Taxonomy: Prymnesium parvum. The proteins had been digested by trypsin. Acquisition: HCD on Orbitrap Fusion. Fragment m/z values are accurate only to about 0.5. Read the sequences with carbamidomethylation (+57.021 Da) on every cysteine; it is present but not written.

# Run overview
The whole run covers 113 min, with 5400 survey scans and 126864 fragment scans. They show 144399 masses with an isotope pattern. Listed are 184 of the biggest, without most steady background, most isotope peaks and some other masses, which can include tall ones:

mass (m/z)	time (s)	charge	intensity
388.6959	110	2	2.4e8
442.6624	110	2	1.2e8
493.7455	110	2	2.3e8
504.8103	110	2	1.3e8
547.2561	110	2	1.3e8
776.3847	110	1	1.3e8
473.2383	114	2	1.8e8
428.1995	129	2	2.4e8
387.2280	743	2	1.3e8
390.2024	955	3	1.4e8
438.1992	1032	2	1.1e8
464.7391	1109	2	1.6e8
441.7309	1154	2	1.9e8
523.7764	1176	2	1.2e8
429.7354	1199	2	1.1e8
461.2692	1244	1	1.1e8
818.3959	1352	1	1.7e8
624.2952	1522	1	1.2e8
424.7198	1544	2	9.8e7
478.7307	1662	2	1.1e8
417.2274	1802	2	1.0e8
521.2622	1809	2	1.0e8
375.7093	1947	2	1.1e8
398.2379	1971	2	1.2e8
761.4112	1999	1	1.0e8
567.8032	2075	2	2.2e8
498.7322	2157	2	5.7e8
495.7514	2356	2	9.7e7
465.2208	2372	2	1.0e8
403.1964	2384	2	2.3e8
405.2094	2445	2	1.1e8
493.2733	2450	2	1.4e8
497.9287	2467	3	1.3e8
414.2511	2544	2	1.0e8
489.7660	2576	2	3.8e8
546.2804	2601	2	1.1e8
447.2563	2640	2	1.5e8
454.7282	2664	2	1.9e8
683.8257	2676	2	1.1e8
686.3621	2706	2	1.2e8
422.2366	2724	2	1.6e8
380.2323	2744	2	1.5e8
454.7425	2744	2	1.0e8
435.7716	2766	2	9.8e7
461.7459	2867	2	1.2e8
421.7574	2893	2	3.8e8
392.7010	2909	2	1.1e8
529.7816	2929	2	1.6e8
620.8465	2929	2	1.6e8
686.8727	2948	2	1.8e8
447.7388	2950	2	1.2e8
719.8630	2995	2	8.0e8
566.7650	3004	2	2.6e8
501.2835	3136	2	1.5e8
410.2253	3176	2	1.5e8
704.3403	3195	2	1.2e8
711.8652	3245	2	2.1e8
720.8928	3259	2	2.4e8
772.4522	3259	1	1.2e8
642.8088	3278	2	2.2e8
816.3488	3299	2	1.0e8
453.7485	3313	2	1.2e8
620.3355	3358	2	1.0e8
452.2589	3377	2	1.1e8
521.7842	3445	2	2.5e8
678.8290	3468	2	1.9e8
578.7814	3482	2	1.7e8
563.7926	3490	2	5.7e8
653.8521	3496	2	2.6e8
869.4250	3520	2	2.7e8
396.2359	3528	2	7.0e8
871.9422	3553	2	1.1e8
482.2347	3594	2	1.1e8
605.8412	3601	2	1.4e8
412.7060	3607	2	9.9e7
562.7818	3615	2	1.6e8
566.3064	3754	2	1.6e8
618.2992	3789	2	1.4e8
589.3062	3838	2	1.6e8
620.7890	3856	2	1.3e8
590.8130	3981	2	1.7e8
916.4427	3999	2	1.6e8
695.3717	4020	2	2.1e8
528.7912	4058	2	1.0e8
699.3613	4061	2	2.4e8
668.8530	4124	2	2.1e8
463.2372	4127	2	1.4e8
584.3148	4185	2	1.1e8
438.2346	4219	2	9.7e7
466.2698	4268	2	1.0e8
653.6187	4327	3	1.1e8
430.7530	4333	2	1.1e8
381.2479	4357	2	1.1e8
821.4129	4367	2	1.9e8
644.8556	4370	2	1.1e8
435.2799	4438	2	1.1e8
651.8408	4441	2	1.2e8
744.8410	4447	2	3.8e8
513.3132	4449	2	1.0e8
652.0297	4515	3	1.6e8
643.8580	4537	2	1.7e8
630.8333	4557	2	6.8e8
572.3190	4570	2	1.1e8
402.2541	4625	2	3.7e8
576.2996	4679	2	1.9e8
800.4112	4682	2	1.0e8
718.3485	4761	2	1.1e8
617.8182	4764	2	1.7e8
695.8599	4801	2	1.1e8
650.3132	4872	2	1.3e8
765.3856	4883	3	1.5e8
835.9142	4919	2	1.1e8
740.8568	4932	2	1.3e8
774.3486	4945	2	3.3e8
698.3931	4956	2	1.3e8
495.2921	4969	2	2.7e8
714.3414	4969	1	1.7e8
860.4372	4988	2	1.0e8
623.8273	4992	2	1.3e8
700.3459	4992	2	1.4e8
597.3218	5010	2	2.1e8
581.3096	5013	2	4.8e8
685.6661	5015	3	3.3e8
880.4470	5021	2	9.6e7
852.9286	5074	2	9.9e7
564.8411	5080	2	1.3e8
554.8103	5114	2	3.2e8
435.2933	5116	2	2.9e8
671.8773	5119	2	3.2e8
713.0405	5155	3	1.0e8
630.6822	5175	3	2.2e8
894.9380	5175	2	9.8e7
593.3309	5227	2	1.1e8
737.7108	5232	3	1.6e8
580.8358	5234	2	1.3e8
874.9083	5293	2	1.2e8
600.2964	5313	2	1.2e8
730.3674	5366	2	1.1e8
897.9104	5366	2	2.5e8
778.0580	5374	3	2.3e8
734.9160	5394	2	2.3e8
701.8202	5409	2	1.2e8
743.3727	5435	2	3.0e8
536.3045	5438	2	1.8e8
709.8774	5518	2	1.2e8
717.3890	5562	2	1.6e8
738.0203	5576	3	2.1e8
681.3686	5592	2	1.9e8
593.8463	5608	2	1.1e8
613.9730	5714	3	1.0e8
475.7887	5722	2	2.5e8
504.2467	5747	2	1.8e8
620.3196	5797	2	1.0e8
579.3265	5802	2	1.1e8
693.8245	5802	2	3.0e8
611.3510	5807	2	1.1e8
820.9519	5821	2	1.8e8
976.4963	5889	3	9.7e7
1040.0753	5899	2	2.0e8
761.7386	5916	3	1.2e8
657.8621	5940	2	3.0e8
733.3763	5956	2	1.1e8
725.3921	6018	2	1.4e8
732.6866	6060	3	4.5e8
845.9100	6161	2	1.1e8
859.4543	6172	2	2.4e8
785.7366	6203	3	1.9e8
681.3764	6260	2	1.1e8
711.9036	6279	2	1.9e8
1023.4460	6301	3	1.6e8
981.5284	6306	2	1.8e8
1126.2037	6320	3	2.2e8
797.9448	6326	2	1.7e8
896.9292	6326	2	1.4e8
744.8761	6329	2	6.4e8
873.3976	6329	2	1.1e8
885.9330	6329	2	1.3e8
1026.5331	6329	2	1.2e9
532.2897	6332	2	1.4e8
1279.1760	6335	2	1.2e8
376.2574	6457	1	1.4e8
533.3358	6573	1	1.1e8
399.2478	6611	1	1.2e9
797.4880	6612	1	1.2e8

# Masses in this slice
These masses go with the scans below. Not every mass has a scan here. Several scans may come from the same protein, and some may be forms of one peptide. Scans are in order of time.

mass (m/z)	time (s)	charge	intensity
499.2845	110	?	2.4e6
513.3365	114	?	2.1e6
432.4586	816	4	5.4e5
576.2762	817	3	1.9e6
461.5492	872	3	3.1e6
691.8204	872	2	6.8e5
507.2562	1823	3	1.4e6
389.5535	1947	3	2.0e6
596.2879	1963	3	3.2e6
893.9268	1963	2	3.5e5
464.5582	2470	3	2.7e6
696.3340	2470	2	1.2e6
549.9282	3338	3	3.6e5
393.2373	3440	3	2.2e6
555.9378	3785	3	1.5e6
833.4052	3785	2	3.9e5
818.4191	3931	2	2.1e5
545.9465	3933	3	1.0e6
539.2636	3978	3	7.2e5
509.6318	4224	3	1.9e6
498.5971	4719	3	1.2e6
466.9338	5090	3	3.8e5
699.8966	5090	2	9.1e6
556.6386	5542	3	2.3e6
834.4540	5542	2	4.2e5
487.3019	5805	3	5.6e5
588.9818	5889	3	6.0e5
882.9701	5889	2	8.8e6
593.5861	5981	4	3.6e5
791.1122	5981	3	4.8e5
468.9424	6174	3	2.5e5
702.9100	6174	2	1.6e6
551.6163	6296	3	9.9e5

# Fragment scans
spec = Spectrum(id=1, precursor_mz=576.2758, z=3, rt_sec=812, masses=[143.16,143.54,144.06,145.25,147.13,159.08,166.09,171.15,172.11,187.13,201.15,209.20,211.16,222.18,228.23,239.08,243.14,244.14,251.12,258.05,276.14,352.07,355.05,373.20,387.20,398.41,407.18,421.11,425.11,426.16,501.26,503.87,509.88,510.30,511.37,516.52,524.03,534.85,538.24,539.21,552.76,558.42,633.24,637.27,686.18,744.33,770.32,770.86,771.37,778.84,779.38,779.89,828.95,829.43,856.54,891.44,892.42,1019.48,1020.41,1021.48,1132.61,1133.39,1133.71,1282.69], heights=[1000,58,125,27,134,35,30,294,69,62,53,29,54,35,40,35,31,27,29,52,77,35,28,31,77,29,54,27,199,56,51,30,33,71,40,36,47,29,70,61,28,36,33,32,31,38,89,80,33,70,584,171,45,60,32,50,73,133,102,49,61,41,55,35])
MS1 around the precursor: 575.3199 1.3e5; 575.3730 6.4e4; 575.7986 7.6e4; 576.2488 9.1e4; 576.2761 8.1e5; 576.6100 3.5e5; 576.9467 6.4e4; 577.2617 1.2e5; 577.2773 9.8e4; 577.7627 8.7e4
Top candidate: AVGETHIKEENNEEK - 99%
From: LOV domain-containing protein (AB1Y20_009768, A0AB34K2J2)
Peaks accounted for: 143.16 is a_2, 171.15 is b_2, 147.13 is y_1, 1019.48 is y_8, 1020.41 is y_8 iso1, 770.32 is y_13-NH3++ or y_13-H2O++, 276.14 is y_2, 387.20 is y_3-H2O, 510.30 is y_8++, 778.84 is y_13++, 1132.61 is y_9, 891.44 is y_7, 228.23 is b_3, 744.33 is y_6-H2O, 633.24 is y_5

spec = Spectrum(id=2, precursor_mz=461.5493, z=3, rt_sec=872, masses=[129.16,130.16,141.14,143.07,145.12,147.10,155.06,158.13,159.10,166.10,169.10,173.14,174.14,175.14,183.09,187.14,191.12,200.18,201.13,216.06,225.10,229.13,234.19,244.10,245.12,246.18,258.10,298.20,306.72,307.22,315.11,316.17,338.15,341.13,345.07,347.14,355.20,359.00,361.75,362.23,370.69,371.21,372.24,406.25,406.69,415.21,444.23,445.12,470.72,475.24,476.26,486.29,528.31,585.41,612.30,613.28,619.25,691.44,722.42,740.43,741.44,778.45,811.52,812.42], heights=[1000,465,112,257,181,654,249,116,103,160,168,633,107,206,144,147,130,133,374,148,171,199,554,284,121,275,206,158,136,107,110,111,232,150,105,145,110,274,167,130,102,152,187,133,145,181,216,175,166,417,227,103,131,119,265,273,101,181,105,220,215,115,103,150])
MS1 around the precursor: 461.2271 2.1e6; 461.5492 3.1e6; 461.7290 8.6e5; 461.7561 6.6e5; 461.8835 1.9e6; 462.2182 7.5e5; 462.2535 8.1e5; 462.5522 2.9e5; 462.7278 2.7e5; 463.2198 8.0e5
Top candidate: GAEADGAAGAHSAAAR - 99%
From: LOV domain-containing protein (AB1Y20_009768, A0AB34K2J2)
Peaks accounted for: 129.16 is b_2, 475.24 is y_5, 246.18 is y_2, 612.30 is y_6, 740.43 is y_8, 444.23 is b_5, 175.14 is y_1, 258.10 is b_3, 406.25 is y_9++, 158.13 is y_1-NH3, 811.52 is y_9, 370.69 is y_8++

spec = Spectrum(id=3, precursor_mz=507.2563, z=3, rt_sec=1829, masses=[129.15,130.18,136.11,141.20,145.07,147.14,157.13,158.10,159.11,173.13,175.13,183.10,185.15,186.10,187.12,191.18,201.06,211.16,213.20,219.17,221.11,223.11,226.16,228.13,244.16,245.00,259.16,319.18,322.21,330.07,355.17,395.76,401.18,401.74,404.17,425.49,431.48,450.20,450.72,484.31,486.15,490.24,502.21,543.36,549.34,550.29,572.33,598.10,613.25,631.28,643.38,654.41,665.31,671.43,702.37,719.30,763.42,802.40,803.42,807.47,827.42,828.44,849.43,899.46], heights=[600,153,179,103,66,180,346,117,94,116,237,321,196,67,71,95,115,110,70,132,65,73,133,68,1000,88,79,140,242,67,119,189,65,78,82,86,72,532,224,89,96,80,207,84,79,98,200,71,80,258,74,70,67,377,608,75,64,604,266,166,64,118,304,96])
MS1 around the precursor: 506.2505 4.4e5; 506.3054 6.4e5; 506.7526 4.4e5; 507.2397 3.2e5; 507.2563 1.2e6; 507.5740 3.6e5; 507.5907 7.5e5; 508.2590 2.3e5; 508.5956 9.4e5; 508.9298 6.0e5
Top candidate: KKGEEVFAEEEPK - 99%
From: 60S ribosomal protein L6 (AB1Y20_004774, A0AB34IYI1)
Peaks accounted for: 244.16 is y_2, 702.37 is y_6, 129.15 is y_1-H2O or b_2++, 671.43 is b_6, 849.43 is y_7, 631.28 is y_5, 502.21 is y_4, 572.33 is b_5, 147.14 is y_1, 226.16 is y_2-H2O, 484.31 is y_4-H2O, 425.49 is y_7++, 187.12 is y_3++, 654.41 is b_6-NH3

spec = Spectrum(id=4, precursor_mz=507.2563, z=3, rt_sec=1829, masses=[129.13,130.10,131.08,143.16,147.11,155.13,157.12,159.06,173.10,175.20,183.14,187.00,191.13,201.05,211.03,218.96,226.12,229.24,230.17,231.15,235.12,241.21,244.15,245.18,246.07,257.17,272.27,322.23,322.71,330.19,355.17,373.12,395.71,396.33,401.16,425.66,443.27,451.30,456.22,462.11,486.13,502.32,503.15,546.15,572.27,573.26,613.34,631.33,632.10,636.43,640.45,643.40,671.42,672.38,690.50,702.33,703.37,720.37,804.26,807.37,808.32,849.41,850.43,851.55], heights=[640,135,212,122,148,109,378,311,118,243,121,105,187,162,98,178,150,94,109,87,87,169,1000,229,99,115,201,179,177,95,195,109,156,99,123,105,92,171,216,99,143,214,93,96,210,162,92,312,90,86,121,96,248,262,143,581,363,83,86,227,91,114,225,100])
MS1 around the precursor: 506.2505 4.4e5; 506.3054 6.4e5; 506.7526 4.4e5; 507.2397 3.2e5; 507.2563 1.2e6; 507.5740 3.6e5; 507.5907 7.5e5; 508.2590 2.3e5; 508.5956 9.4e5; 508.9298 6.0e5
The same precursor as scan 3 and at about the same time. The peaks in common include scan 3's b_5, b_6, y_1, y_2, y_4, y_5, y_6 and y_7.
Top candidate: KKGEEVFAEEEPK - 99%
From: 60S ribosomal protein L6 (AB1Y20_004774, A0AB34IYI1)
Peaks accounted for: 244.15 is y_2, 129.13 is y_1-H2O or b_2++, 702.33 is y_6, 631.33 is y_5, 671.42 is b_6, 502.32 is y_4, 572.27 is b_5, 355.17 is y_3-H2O, 226.12 is y_2-H2O, 147.11 is y_1, 257.17 is b_2, 849.41 is y_7, 373.12 is y_3, 229.24 is a_2, 503.15 is y_4 iso1, 613.34 is y_5-H2O, 443.27 is b_4

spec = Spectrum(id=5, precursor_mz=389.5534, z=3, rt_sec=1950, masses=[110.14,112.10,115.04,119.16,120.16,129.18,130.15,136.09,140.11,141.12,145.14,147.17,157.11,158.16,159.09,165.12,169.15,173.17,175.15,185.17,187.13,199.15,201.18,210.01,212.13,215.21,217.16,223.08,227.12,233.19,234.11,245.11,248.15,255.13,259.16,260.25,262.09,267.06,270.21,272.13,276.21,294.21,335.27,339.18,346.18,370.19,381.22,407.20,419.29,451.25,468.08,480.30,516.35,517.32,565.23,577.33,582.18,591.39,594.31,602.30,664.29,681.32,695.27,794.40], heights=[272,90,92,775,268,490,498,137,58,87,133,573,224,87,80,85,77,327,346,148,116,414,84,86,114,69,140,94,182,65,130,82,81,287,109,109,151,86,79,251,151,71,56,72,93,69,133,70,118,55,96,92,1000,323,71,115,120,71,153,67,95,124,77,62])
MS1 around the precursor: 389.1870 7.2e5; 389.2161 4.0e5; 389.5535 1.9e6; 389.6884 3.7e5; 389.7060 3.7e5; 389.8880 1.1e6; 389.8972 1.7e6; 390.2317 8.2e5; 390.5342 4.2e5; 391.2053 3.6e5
Top candidate: LISNHENVLK - 95%
From: LOV domain-containing protein (AB1Y20_009768, A0AB34K2J2)
Peaks accounted for: 147.17 is y_1, 129.18 is y_1-H2O, 199.15 is a_2, 110.14 is imm(H), 227.12 is b_2, 565.23 is b_5, 370.19 is y_6++, 602.30 is y_5

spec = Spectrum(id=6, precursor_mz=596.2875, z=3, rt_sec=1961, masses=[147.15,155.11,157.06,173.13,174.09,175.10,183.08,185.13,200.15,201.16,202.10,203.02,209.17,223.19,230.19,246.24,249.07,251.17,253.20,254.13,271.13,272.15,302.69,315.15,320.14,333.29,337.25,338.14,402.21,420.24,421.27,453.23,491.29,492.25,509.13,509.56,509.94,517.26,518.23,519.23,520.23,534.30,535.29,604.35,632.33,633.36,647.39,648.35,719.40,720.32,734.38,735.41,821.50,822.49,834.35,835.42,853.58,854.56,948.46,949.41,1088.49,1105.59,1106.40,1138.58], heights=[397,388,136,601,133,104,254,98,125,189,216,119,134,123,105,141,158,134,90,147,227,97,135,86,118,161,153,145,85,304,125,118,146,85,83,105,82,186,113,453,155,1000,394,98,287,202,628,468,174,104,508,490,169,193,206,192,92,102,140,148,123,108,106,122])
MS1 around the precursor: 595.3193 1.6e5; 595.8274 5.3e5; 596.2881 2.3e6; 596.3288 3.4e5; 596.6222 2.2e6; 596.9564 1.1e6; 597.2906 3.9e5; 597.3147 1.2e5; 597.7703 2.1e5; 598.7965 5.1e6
Top candidate: EAAQHISDNSSINSSVK - 99%
From: NAD(P)(+)--arginine ADP-ribosyltransferase (AB1Y20_013272, A0AB34IL50)
Peaks accounted for: 534.30 is y_5, 647.39 is y_6, 173.13 is a_2, 734.38 is y_7, 519.23 is b_5-H2O, 147.15 is y_1, 535.29 is y_5 iso1, 420.24 is y_4, 632.33 is b_6-H2O, 183.08 is b_2-H2O, 834.35 is b_8-H2O, 201.16 is b_2, 821.50 is y_8, 333.29 is y_3, 254.13 is b_3-H2O, 246.24 is y_2, 948.46 is b_9-H2O, 402.21 is y_4-H2O or y_8-H2O++

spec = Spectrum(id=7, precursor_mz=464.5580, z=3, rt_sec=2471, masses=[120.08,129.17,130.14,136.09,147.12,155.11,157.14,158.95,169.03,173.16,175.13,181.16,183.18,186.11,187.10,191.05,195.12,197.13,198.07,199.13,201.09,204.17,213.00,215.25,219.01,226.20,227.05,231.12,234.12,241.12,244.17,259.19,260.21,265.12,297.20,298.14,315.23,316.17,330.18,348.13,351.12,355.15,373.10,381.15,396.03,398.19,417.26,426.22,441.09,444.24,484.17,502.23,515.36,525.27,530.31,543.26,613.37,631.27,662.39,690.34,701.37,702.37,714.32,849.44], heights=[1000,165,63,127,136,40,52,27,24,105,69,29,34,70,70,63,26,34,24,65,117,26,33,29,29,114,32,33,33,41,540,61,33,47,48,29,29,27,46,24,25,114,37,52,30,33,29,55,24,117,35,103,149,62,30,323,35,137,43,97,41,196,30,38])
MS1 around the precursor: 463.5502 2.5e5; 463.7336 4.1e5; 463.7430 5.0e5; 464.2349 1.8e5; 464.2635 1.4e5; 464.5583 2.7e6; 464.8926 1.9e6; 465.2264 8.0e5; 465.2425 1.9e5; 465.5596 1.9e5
Compared with scan 3, this peptide measures about 128.09 Da lighter. The peaks in common include scan 3's y_1, y_2, y_4, y_5, y_6 and y_7. Moved by the same mass: that scan's b_5 to 444.24 (b_4 here), b_6 to 543.26 (b_5 here).
Top candidate: KGEEVFAEEEPK - 99%
From: 60S ribosomal protein L6 (AB1Y20_004774, A0AB34IYI1)
Peaks accounted for: 120.08 is imm(F), 244.17 is y_2, 543.26 is b_5, 702.37 is y_6, 129.17 is y_1-H2O, 515.36 is a_5, 631.27 is y_5, 147.12 is y_1, 444.24 is b_4, 355.15 is y_3-H2O, 226.20 is y_2-H2O, 502.23 is y_4, 690.34 is b_6, 186.11 is b_2, 525.27 is b_5-H2O, 426.22 is b_4-H2O, 381.15 is b_7++, 297.20 is b_3-H2O, 849.44 is y_7, 315.23 is b_3

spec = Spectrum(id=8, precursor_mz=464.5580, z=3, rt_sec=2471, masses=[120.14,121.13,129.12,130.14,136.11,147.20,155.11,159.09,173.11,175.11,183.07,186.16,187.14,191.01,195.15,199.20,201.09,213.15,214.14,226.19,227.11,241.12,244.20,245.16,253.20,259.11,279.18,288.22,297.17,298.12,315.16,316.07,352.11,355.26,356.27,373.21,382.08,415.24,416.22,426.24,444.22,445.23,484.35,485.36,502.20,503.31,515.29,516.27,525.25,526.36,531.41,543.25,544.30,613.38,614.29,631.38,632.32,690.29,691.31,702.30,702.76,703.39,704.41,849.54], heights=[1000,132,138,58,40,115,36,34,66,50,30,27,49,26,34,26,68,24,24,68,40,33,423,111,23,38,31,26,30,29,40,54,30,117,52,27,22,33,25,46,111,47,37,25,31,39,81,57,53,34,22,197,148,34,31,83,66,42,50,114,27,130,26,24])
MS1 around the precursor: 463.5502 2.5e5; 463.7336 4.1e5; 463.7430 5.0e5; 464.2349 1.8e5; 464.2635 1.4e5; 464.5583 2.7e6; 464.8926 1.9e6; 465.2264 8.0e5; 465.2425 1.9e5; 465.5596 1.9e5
Same precursor as scan 7 and at about the same time. The peaks in common include that scan's b_5, b_6, y_1, y_2, y_4, y_5, y_6 and y_7.
Top candidate: KGEEVFAEEEPK - 99%
From: 60S ribosomal protein L6 (AB1Y20_004774, A0AB34IYI1)
Peaks accounted for: 120.14 is imm(F), 244.20 is y_2, 543.25 is b_5, 129.12 is y_1-H2O, 355.26 is y_3-H2O, 147.20 is y_1, 702.30 is y_6, 444.22 is b_4, 631.38 is y_5, 515.29 is a_5, 426.24 is b_4-H2O, 690.29 is b_6, 315.16 is b_3, 502.20 is y_4, 186.16 is b_2, 373.21 is y_3, 849.54 is y_7

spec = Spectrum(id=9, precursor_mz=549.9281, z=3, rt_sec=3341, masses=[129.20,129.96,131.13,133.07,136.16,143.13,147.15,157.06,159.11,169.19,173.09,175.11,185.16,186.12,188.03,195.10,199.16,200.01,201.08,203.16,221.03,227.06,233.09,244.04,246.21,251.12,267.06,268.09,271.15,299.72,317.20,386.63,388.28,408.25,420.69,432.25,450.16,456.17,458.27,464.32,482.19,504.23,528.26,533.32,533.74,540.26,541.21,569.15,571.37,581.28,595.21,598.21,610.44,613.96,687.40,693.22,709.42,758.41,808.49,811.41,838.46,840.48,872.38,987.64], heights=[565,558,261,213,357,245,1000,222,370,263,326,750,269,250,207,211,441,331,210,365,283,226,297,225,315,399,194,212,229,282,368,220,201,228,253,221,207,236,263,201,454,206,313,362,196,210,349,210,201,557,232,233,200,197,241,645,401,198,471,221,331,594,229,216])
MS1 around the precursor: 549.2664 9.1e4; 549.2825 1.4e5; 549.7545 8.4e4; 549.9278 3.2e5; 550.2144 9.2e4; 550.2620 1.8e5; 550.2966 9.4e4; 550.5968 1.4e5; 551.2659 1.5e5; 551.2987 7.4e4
Top candidate: SAGHEVQVFCTDAVK - 99%
From: Uncharacterized protein (AB1Y20_023552, A0AB34JFS5)
Peaks accounted for: 147.15 is y_1, 693.22 is y_6, 840.48 is y_7, 129.20 is y_1-H2O, 581.28 is b_6, 808.49 is b_8, 482.19 is b_5, 709.42 is b_7, 159.11 is b_2, 317.20 is y_3, 533.32 is y_5, 246.21 is y_2, 420.69 is y_7++, 432.25 is y_4

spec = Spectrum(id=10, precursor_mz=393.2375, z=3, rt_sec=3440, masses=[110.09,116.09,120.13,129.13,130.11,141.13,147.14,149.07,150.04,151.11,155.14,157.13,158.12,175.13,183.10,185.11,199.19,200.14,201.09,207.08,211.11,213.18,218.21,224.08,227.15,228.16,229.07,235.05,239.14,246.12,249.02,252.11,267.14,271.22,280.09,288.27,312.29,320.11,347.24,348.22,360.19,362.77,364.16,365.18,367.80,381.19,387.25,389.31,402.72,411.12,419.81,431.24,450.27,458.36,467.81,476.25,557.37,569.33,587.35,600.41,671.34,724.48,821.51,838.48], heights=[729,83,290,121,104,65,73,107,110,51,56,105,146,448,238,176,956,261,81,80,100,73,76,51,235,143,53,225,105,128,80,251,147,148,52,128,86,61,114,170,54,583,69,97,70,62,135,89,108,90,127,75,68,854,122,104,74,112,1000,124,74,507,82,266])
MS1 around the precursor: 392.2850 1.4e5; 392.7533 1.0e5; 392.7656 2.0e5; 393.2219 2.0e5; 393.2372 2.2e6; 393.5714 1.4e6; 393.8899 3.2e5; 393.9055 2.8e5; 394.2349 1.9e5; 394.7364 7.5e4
Top candidate: LLLNHEAVLR - 99%
From: LOV domain-containing protein (AB1Y20_009768, A0AB34K2J2)
Peaks accounted for: 587.35 is y_5, 199.19 is a_2, 458.36 is y_4, 110.09 is imm(H), 362.77 is y_6++, 724.48 is y_6, 175.13 is y_1, 838.48 is y_7, 227.15 is b_2, 271.22 is y_2-NH3, 158.12 is y_1-NH3, 387.25 is y_3, 288.27 is y_2, 419.81 is y_7++, 569.33 is y_5-H2O, 157.13 is y_1-H2O, 476.25 is y_8++, 312.29 is a_3

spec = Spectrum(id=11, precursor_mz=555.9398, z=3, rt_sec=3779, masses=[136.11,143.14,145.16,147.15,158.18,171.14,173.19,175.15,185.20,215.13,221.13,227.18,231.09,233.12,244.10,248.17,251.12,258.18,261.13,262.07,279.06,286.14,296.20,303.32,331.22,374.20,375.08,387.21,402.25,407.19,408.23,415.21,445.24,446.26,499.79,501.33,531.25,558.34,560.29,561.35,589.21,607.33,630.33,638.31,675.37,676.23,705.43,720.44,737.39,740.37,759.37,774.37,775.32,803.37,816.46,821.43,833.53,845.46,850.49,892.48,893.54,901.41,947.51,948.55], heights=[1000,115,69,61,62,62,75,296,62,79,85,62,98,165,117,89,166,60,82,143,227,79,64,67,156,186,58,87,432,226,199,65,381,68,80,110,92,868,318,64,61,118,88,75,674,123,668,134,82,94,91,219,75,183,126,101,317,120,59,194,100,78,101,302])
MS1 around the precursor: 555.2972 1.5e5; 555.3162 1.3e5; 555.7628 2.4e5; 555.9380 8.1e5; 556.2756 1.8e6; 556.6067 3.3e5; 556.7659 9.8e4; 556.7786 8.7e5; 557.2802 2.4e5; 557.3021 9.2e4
Top candidate: KFDESLTAVDDAAQR - 99%
From: LOV domain-containing protein (AB1Y20_009768, A0AB34K2J2)
Peaks accounted for: 675.37 is y_6, 402.25 is b_7-H2O++, 445.24 is y_4, 560.29 is y_5, 175.15 is y_1, 774.37 is y_7, 892.48 is b_8, 374.20 is y_3, 720.44 is b_6, 676.23 is y_6 iso1, 845.46 is y_8, 607.33 is b_5, 821.43 is b_7, 893.54 is b_8 iso1, 248.17 is a_2, 737.39 is b_14-H2O++, 286.14 is y_2-NH3, 775.32 is y_7 iso1, 446.26 is y_4 iso1, 303.32 is y_2, 561.35 is y_5 iso1, 158.18 is y_1-NH3, 589.21 is b_5-H2O, 258.18 is b_2-H2O, 375.08 is y_3 iso1

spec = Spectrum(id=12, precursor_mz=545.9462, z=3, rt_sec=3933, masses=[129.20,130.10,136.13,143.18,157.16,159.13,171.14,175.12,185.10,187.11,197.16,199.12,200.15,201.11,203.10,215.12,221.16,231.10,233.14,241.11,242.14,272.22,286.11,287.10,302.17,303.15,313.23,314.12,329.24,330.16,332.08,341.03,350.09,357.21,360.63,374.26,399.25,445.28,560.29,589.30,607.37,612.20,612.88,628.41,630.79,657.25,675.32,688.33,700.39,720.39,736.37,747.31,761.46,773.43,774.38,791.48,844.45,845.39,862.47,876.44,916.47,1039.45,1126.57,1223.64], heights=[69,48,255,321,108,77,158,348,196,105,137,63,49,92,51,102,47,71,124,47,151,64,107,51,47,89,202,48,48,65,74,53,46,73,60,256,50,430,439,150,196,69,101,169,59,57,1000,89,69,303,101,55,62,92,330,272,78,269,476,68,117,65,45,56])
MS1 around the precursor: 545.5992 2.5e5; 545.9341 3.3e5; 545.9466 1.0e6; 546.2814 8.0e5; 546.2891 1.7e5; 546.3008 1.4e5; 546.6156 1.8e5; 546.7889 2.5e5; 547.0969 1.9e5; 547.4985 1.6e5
Top candidate: KFTETLAAVDDAAQR - 99%
From: LOV domain-containing protein (AB1Y20_009768, A0AB34K2J2)
Peaks accounted for: 675.32 is y_6, 862.47 is b_8, 560.29 is y_5, 445.28 is y_4, 175.12 is y_1, 774.38 is y_7, 720.39 is b_6, 791.48 is b_7, 845.39 is y_8, 374.26 is y_3, 607.37 is b_5, 589.30 is b_5-H2O, 916.47 is y_9, 157.16 is y_1-H2O, 286.11 is y_2-NH3, 773.43 is b_7-H2O, 303.15 is y_2, 844.45 is b_8-H2O, 357.21 is y_3-NH3, 360.63 is b_6++, 630.79 is y_12++, 657.25 is y_6-H2O

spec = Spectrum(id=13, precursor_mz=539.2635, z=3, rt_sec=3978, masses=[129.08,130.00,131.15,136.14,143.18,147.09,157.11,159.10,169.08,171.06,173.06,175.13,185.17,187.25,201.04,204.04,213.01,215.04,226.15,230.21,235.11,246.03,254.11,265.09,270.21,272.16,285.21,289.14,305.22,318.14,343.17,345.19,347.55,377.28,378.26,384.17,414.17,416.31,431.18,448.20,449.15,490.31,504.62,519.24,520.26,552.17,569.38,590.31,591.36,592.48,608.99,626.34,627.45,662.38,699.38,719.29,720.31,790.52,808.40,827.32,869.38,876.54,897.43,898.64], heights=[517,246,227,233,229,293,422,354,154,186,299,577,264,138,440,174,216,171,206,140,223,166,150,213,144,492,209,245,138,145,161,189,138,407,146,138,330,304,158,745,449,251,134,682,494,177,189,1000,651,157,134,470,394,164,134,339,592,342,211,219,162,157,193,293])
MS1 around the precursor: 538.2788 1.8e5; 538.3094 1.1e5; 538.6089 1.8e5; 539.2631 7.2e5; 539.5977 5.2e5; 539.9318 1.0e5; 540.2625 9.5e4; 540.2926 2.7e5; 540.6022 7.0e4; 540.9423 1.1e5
Top candidate: AGREPDLSAEAAAAMR - 99%
From: LOV domain-containing protein (AB1Y20_009768, A0AB34K2J2)
Peaks accounted for: 590.31 is y_6, 448.20 is y_4, 519.24 is y_5, 175.13 is y_1, 129.08 is b_2, 626.34 is b_6, 157.11 is y_1-H2O, 377.28 is y_3, 790.52 is y_8, 719.29 is y_7, 414.17 is b_4, 289.14 is y_2-NH3, 143.18 is b_3++, 808.40 is b_8-H2O, 285.21 is b_3, 897.43 is b_9, 431.18 is y_4-NH3, 378.26 is y_3 iso1

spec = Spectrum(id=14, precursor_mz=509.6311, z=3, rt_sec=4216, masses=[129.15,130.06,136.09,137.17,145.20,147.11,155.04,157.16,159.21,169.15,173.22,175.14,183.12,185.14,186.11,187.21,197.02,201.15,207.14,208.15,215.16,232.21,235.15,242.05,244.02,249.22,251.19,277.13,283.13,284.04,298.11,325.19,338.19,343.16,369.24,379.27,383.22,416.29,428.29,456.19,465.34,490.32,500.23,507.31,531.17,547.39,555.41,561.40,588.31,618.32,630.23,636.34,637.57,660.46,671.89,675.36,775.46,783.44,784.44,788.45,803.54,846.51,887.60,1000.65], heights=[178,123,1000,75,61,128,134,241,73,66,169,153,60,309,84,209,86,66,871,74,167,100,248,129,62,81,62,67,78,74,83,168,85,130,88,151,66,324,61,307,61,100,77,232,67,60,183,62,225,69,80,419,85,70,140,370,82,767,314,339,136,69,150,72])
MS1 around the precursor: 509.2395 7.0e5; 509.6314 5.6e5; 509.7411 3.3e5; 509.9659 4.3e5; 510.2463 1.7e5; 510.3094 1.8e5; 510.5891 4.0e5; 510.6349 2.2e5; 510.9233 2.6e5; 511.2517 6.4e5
Top candidate: LAPGSTLVLSGDLRK - 99%
From: UTP-monosaccharide-1-phosphate uridylyltransferase (AB1Y20_004772, A0AB34IZT6)
Peaks accounted for: 675.36 is y_6, 788.45 is y_7, 416.29 is y_3, 185.14 is b_2, 157.16 is a_2, 588.31 is y_5, 129.15 is y_1-H2O, 887.60 is y_8, 671.89 is y_13++, 147.11 is y_1, 338.19 is y_6++, 1000.65 is y_9, 531.17 is y_4, 547.39 is b_12-H2O++

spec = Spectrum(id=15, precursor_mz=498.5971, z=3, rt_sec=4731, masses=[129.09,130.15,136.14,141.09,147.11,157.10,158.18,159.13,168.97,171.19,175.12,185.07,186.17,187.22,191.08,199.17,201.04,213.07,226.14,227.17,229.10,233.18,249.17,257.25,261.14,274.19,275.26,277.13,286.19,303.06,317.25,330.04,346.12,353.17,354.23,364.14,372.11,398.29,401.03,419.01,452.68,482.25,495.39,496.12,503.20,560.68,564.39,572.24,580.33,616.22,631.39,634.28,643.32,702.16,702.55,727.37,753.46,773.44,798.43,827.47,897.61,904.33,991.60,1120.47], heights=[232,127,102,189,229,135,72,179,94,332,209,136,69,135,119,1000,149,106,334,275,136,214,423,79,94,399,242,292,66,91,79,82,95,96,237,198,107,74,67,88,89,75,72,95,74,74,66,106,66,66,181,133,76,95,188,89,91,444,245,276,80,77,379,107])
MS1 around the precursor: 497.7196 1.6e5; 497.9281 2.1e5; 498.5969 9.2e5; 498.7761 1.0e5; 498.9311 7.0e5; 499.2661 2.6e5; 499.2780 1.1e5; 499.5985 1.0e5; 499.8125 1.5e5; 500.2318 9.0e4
Top candidate: LLFESMAAMPQKK - 98%
From: NAD(P)(+)--arginine ADP-ribosyltransferase (AB1Y20_013272, A0AB34IL50)
Peaks accounted for: 199.17 is a_2, 773.44 is y_7, 991.60 is y_9, 275.26 is y_2, 129.09 is y_1-H2O, 147.11 is y_1, 702.55 is y_6, 631.39 is y_5, 634.28 is y_11++, 1120.47 is y_10, 572.24 is b_5-H2O, 452.68 is y_8++, 257.25 is y_2-H2O, 482.25 is y_4-H2O, 503.20 is b_4, 560.68 is y_10++

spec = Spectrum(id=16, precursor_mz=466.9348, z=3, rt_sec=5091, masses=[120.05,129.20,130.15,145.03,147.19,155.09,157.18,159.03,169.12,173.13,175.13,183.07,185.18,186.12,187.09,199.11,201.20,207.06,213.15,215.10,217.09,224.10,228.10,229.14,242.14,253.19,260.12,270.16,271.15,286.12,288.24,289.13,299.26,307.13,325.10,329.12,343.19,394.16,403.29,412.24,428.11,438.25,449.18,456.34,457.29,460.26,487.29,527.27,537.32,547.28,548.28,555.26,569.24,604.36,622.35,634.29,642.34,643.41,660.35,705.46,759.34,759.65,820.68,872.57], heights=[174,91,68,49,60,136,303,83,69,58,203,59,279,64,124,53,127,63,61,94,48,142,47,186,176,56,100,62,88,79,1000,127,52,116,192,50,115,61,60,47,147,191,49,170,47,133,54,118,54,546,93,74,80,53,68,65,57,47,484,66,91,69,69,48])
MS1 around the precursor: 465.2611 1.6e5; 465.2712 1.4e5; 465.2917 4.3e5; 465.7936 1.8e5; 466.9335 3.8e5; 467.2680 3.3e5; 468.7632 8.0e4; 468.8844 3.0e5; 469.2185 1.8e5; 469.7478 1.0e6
Against scan 14, the neutral mass is about 128.09 Da lighter. The peaks in common include that scan's b_2. Moved by the same mass: scan 14's y_3 to 288.24 (y_2 here), y_4 to 403.29 (y_3 here), y_5 to 460.26 (y_4 here), y_6 to 547.28 (y_5 here), y_7 to 660.35 (y_6 here).
Top candidate: LAPGSTLVLSGDLR - 99%
From: UTP-monosaccharide-1-phosphate uridylyltransferase (AB1Y20_004772, A0AB34IZT6)
Peaks accounted for: 288.24 is y_2, 547.28 is y_5, 660.35 is y_6, 157.18 is a_2, 185.18 is b_2, 175.13 is y_1, 460.26 is y_4, 527.27 is b_6, 548.28 is y_5 iso1, 759.34 is y_7, 271.15 is y_2-NH3, 622.35 is b_7-H2O, 270.16 is y_2-H2O, 403.29 is y_3, 642.34 is y_6-H2O, 487.29 is y_9++, 872.57 is y_8

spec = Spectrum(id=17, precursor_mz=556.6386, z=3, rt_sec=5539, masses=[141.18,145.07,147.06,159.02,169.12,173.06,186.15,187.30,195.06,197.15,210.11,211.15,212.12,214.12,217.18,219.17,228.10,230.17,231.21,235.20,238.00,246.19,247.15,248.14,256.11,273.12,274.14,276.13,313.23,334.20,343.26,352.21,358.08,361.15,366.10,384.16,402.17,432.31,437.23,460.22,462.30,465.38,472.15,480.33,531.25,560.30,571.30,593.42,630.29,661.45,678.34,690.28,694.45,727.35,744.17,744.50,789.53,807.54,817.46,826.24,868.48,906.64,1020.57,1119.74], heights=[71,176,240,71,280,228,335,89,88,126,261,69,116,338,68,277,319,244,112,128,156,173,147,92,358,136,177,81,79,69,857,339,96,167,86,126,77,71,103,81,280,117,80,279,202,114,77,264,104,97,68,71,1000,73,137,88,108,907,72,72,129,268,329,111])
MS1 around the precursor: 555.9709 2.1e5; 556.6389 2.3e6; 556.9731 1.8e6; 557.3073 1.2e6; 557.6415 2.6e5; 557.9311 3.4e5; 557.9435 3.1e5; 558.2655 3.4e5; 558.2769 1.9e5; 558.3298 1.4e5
Top candidate: DGTQFVNVLTLHPVK - 99%
From: LOV domain-containing protein (AB1Y20_009768, A0AB34K2J2)
Peaks accounted for: 694.45 is y_6, 807.54 is y_7, 343.26 is y_3, 256.11 is b_3-H2O, 1020.57 is y_9, 228.10 is y_2-H2O, 462.30 is y_4-H2O, 480.33 is y_4, 906.64 is y_8, 593.42 is y_5, 147.06 is y_1, 173.06 is b_2, 531.25 is b_5-H2O, 274.14 is b_3, 145.07 is a_2, 246.19 is y_2, 384.16 is b_4-H2O, 560.30 is y_10++, 1119.74 is y_10, 789.53 is y_7-H2O, 630.29 is b_6-H2O, 402.17 is b_4

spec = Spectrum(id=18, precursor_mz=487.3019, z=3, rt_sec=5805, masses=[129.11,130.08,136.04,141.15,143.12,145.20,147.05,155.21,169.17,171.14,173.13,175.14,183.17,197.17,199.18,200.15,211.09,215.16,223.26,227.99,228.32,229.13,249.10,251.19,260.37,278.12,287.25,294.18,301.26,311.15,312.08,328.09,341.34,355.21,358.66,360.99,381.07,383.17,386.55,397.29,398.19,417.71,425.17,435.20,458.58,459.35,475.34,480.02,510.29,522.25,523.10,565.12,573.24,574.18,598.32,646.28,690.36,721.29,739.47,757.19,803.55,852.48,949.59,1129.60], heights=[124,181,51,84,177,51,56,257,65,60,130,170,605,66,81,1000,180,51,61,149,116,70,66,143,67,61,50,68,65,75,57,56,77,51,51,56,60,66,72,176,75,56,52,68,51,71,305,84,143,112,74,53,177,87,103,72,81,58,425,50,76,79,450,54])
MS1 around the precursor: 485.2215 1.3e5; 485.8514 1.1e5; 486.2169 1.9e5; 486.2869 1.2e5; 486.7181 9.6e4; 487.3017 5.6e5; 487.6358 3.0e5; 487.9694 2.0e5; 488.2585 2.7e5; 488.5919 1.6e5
Top candidate: NIIGIPLTQLHLK - 99%
From: LOV domain-containing protein (AB1Y20_009768, A0AB34K2J2)
Peaks accounted for: 200.15 is a_2, 949.59 is y_8, 739.47 is y_6, 475.34 is y_8++, 130.08 is y_1-NH3, 211.09 is b_2-NH3, 397.29 is y_3, 510.29 is y_4, 129.11 is y_1-H2O, 199.18 is y_3++, 852.48 is y_7, 341.34 is b_3, 147.05 is y_1

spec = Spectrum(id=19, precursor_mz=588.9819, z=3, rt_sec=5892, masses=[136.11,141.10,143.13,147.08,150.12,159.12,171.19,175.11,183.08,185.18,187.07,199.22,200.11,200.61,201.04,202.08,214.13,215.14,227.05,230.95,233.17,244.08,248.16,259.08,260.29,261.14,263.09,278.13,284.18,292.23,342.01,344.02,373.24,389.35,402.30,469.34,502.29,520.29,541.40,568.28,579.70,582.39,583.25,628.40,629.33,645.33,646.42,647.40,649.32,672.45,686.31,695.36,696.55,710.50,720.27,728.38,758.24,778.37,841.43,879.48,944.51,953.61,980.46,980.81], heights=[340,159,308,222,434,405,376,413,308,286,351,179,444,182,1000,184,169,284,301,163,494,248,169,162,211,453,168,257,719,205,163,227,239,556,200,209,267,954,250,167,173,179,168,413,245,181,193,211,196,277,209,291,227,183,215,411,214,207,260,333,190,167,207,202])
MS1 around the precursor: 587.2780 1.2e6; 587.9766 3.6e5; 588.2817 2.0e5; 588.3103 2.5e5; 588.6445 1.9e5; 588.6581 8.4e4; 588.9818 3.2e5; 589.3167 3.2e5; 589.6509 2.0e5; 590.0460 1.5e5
Top candidate: VALPYQITTEEPYLK - 99%
From: UTP-monosaccharide-1-phosphate uridylyltransferase (AB1Y20_004772, A0AB34IZT6)
Peaks accounted for: 520.29 is y_4, 284.18 is b_3, 171.19 is b_2, 136.11 is imm(Y), 879.48 is y_7, 143.13 is a_2, 502.29 is y_4-H2O, 147.08 is y_1, 260.29 is y_2, 980.46 is y_8, 778.37 is y_6, 649.32 is y_5

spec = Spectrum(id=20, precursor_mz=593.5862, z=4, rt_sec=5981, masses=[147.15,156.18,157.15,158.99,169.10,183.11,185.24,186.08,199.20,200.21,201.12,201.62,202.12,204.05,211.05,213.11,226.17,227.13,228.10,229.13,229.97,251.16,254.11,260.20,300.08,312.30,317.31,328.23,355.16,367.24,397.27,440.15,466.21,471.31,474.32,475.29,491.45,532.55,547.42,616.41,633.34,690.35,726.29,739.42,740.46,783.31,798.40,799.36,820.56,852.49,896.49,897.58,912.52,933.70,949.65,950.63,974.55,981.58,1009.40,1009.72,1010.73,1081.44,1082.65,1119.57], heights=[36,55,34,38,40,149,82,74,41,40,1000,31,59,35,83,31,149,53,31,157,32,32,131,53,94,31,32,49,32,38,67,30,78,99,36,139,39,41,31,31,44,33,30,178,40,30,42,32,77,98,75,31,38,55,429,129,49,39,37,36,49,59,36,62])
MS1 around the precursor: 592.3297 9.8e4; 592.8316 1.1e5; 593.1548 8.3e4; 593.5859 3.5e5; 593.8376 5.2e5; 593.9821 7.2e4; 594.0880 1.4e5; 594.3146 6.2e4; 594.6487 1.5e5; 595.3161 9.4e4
Relative to scan 18, this peptide measures about 911.43 Da heavier. Recurring here: that scan's y_1, y_3, y_6, y_7, y_8 and y_8++.
Top candidate: DIANPSADKNIIGIPLTQLHLK - 99%
From: LOV domain-containing protein (AB1Y20_009768, A0AB34K2J2)
Peaks accounted for: 201.12 is a_2, 949.65 is y_8, 739.42 is y_6, 229.13 is b_2, 475.29 is y_8++, 950.63 is y_8 iso1, 852.49 is y_7, 300.08 is b_3, 211.05 is b_2-H2O, 397.27 is y_3, 260.20 is y_2, 740.46 is y_6 iso1, 912.52 is b_9, 1009.40 is b_10-NH3, 147.15 is y_1

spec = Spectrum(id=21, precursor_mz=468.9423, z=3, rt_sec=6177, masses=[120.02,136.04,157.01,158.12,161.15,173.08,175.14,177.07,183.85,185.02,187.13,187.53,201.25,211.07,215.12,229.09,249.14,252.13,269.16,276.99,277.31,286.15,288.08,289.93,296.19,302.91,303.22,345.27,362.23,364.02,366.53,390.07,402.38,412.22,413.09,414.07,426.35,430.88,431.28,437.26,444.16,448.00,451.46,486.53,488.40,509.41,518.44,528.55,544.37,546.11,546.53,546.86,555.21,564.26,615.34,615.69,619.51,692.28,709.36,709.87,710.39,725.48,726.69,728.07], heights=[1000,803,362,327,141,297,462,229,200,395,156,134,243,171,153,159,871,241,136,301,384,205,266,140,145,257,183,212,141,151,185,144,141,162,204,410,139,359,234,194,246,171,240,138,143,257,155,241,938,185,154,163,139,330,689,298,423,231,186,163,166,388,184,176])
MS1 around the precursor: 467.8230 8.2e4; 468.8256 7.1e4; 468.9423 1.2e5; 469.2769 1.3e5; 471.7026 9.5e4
Top candidate: LYISSILALQQR - 99%
From: UTP-monosaccharide-1-phosphate uridylyltransferase (AB1Y20_004772, A0AB34IZT6)
Peaks accounted for: 544.37 is y_4, 249.14 is a_2, 136.04 is imm(Y), 615.34 is y_5, 175.14 is y_1, 277.31 is b_2, 157.01 is y_1-H2O, 564.26 is b_5, 431.28 is y_3 or b_8++, 286.15 is y_2-NH3, 303.22 is y_2, 390.07 is b_3, 362.23 is a_3

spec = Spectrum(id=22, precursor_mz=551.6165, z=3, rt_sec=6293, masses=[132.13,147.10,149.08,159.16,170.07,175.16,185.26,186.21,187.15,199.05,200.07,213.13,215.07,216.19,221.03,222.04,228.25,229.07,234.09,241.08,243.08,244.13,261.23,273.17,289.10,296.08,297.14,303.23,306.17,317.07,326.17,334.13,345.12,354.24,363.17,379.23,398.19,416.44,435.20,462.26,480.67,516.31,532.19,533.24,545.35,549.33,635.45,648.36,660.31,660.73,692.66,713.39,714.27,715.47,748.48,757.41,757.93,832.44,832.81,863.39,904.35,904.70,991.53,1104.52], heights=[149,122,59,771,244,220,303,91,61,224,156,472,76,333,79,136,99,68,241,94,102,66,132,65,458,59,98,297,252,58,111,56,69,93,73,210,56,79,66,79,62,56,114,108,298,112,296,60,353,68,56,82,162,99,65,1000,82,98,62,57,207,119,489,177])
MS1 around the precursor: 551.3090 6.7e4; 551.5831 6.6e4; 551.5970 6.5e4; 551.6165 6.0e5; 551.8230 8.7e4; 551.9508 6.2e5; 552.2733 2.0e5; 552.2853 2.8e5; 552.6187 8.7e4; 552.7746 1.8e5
Top candidate: WFTNLSFPDLEKR - 99%
From: cAMP-dependent protein kinase (AB1Y20_013958, A0AB34IF42)
Peaks accounted for: 757.41 is y_6, 159.16 is imm(W), 991.53 is y_8, 660.31 is y_5 or y_11++, 545.35 is y_4, 303.23 is y_2, 306.17 is a_2, 175.16 is y_1, 379.23 is y_6++, 904.35 is y_7, 1104.52 is y_9, 532.19 is b_4-NH3, 549.33 is b_4, 435.20 is b_3, 273.17 is y_4++, 334.13 is b_2

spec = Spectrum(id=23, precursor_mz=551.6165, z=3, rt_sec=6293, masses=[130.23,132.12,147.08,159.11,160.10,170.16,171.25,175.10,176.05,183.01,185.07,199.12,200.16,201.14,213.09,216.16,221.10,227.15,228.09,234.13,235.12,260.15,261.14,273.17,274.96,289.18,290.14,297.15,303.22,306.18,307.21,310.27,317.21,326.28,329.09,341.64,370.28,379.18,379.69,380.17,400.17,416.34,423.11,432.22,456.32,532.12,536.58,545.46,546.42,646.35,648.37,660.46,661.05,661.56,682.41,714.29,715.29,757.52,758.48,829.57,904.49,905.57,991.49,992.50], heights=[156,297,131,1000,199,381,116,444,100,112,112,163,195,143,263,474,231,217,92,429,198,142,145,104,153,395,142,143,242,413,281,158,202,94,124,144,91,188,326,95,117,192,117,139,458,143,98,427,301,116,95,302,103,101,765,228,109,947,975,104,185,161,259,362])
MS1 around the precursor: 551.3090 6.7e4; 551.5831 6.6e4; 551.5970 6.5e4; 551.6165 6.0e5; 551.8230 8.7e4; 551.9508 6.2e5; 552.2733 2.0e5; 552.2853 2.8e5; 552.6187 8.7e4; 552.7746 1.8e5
Same precursor as scan 22 and at about the same time. The peaks in common include that scan's y_1, y_2, y_4, y_6, y_6++, y_7 and y_8.
Top candidate: WFTNLSFPDLEKR - 99%
From: cAMP-dependent protein kinase (AB1Y20_013958, A0AB34IF42)
Peaks accounted for: 159.11 is imm(W), 757.52 is y_6, 175.10 is y_1, 545.46 is y_4, 306.18 is a_2, 379.69 is y_6++, 660.46 is y_5 or y_11++, 991.49 is y_8, 303.22 is y_2, 904.49 is y_7, 432.22 is y_3

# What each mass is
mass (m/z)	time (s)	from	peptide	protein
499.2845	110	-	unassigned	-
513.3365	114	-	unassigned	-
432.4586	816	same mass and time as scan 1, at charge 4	AVGETHIKEENNEEK	LOV domain-containing protein (A0AB34K2J2)
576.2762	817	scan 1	AVGETHIKEENNEEK	LOV domain-containing protein (A0AB34K2J2)
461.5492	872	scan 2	GAEADGAAGAHSAAAR	LOV domain-containing protein (A0AB34K2J2)
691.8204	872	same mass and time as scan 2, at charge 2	GAEADGAAGAHSAAAR	LOV domain-containing protein (A0AB34K2J2)
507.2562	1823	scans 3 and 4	KKGEEVFAEEEPK	60S ribosomal protein L6 (A0AB34IYI1)
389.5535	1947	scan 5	LISNHENVLK	LOV domain-containing protein (A0AB34K2J2)
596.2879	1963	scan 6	EAAQHISDNSSINSSVK	NAD(P)(+)--arginine ADP-ribosyltransferase (A0AB34IL50)
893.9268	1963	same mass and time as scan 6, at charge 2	EAAQHISDNSSINSSVK	NAD(P)(+)--arginine ADP-ribosyltransferase (A0AB34IL50)
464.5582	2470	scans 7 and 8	KGEEVFAEEEPK	60S ribosomal protein L6 (A0AB34IYI1)
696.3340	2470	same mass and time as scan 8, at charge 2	KGEEVFAEEEPK	60S ribosomal protein L6 (A0AB34IYI1)
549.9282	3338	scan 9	SAGHEVQVFCTDAVK	Uncharacterized protein (A0AB34JFS5)
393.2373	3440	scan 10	LLLNHEAVLR	LOV domain-containing protein (A0AB34K2J2)
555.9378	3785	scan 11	KFDESLTAVDDAAQR	LOV domain-containing protein (A0AB34K2J2)
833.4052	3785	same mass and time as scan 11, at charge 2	KFDESLTAVDDAAQR	LOV domain-containing protein (A0AB34K2J2)
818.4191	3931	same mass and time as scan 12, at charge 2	KFTETLAAVDDAAQR	LOV domain-containing protein (A0AB34K2J2)
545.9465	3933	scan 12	KFTETLAAVDDAAQR	LOV domain-containing protein (A0AB34K2J2)
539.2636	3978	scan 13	AGREPDLSAEAAAAMR	LOV domain-containing protein (A0AB34K2J2)
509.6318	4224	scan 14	LAPGSTLVLSGDLRK	UTP-monosaccharide-1-phosphate uridylyltransferase (A0AB34IZT6)
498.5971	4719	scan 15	LLFESMAAMPQKK	NAD(P)(+)--arginine ADP-ribosyltransferase (A0AB34IL50)
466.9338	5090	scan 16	LAPGSTLVLSGDLR	UTP-monosaccharide-1-phosphate uridylyltransferase (A0AB34IZT6)
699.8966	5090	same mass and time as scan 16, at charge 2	LAPGSTLVLSGDLR	UTP-monosaccharide-1-phosphate uridylyltransferase (A0AB34IZT6)
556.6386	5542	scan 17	DGTQFVNVLTLHPVK	LOV domain-containing protein (A0AB34K2J2)
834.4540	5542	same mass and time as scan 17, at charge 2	DGTQFVNVLTLHPVK	LOV domain-containing protein (A0AB34K2J2)
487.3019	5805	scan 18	NIIGIPLTQLHLK	LOV domain-containing protein (A0AB34K2J2)
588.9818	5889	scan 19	VALPYQITTEEPYLK	UTP-monosaccharide-1-phosphate uridylyltransferase (A0AB34IZT6)
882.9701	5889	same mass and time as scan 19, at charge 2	VALPYQITTEEPYLK	UTP-monosaccharide-1-phosphate uridylyltransferase (A0AB34IZT6)
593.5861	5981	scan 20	DIANPSADKNIIGIPLTQLHLK	LOV domain-containing protein (A0AB34K2J2)
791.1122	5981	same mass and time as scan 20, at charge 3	DIANPSADKNIIGIPLTQLHLK	LOV domain-containing protein (A0AB34K2J2)
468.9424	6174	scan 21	LYISSILALQQR	UTP-monosaccharide-1-phosphate uridylyltransferase (A0AB34IZT6)
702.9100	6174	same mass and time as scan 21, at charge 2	LYISSILALQQR	UTP-monosaccharide-1-phosphate uridylyltransferase (A0AB34IZT6)
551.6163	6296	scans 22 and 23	WFTNLSFPDLEKR	cAMP-dependent protein kinase (A0AB34IF42)

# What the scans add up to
- Scans 1, 2, 5, 10, 11, 12, 13, 17, 18 and 20: 10 peptides of LOV domain-containing protein (AB1Y20_009768, A0AB34K2J2). These scans cover residues 109-123, 168-182, 482-496, 600-609, 765-786, 1391-1400, 1642-1657, 2274-2289 and 3235-3249 of its 3658 residues.
- Scans 3, 4, 7 and 8: 2 peptides of 60S ribosomal protein L6 (AB1Y20_004774, A0AB34IYI1). These scans cover residues 131-143 of its 188 residues.
- Scans 6 and 15: 2 peptides of NAD(P)(+)--arginine ADP-ribosyltransferase (AB1Y20_013272, A0AB34IL50). These scans cover residues 434-450 and 507-519 of its 623 residues.
- Scans 14, 16, 19 and 21: 4 peptides of UTP-monosaccharide-1-phosphate uridylyltransferase (AB1Y20_004772, A0AB34IZT6). These scans cover residues 126-152 and 504-518 of its 597 residues.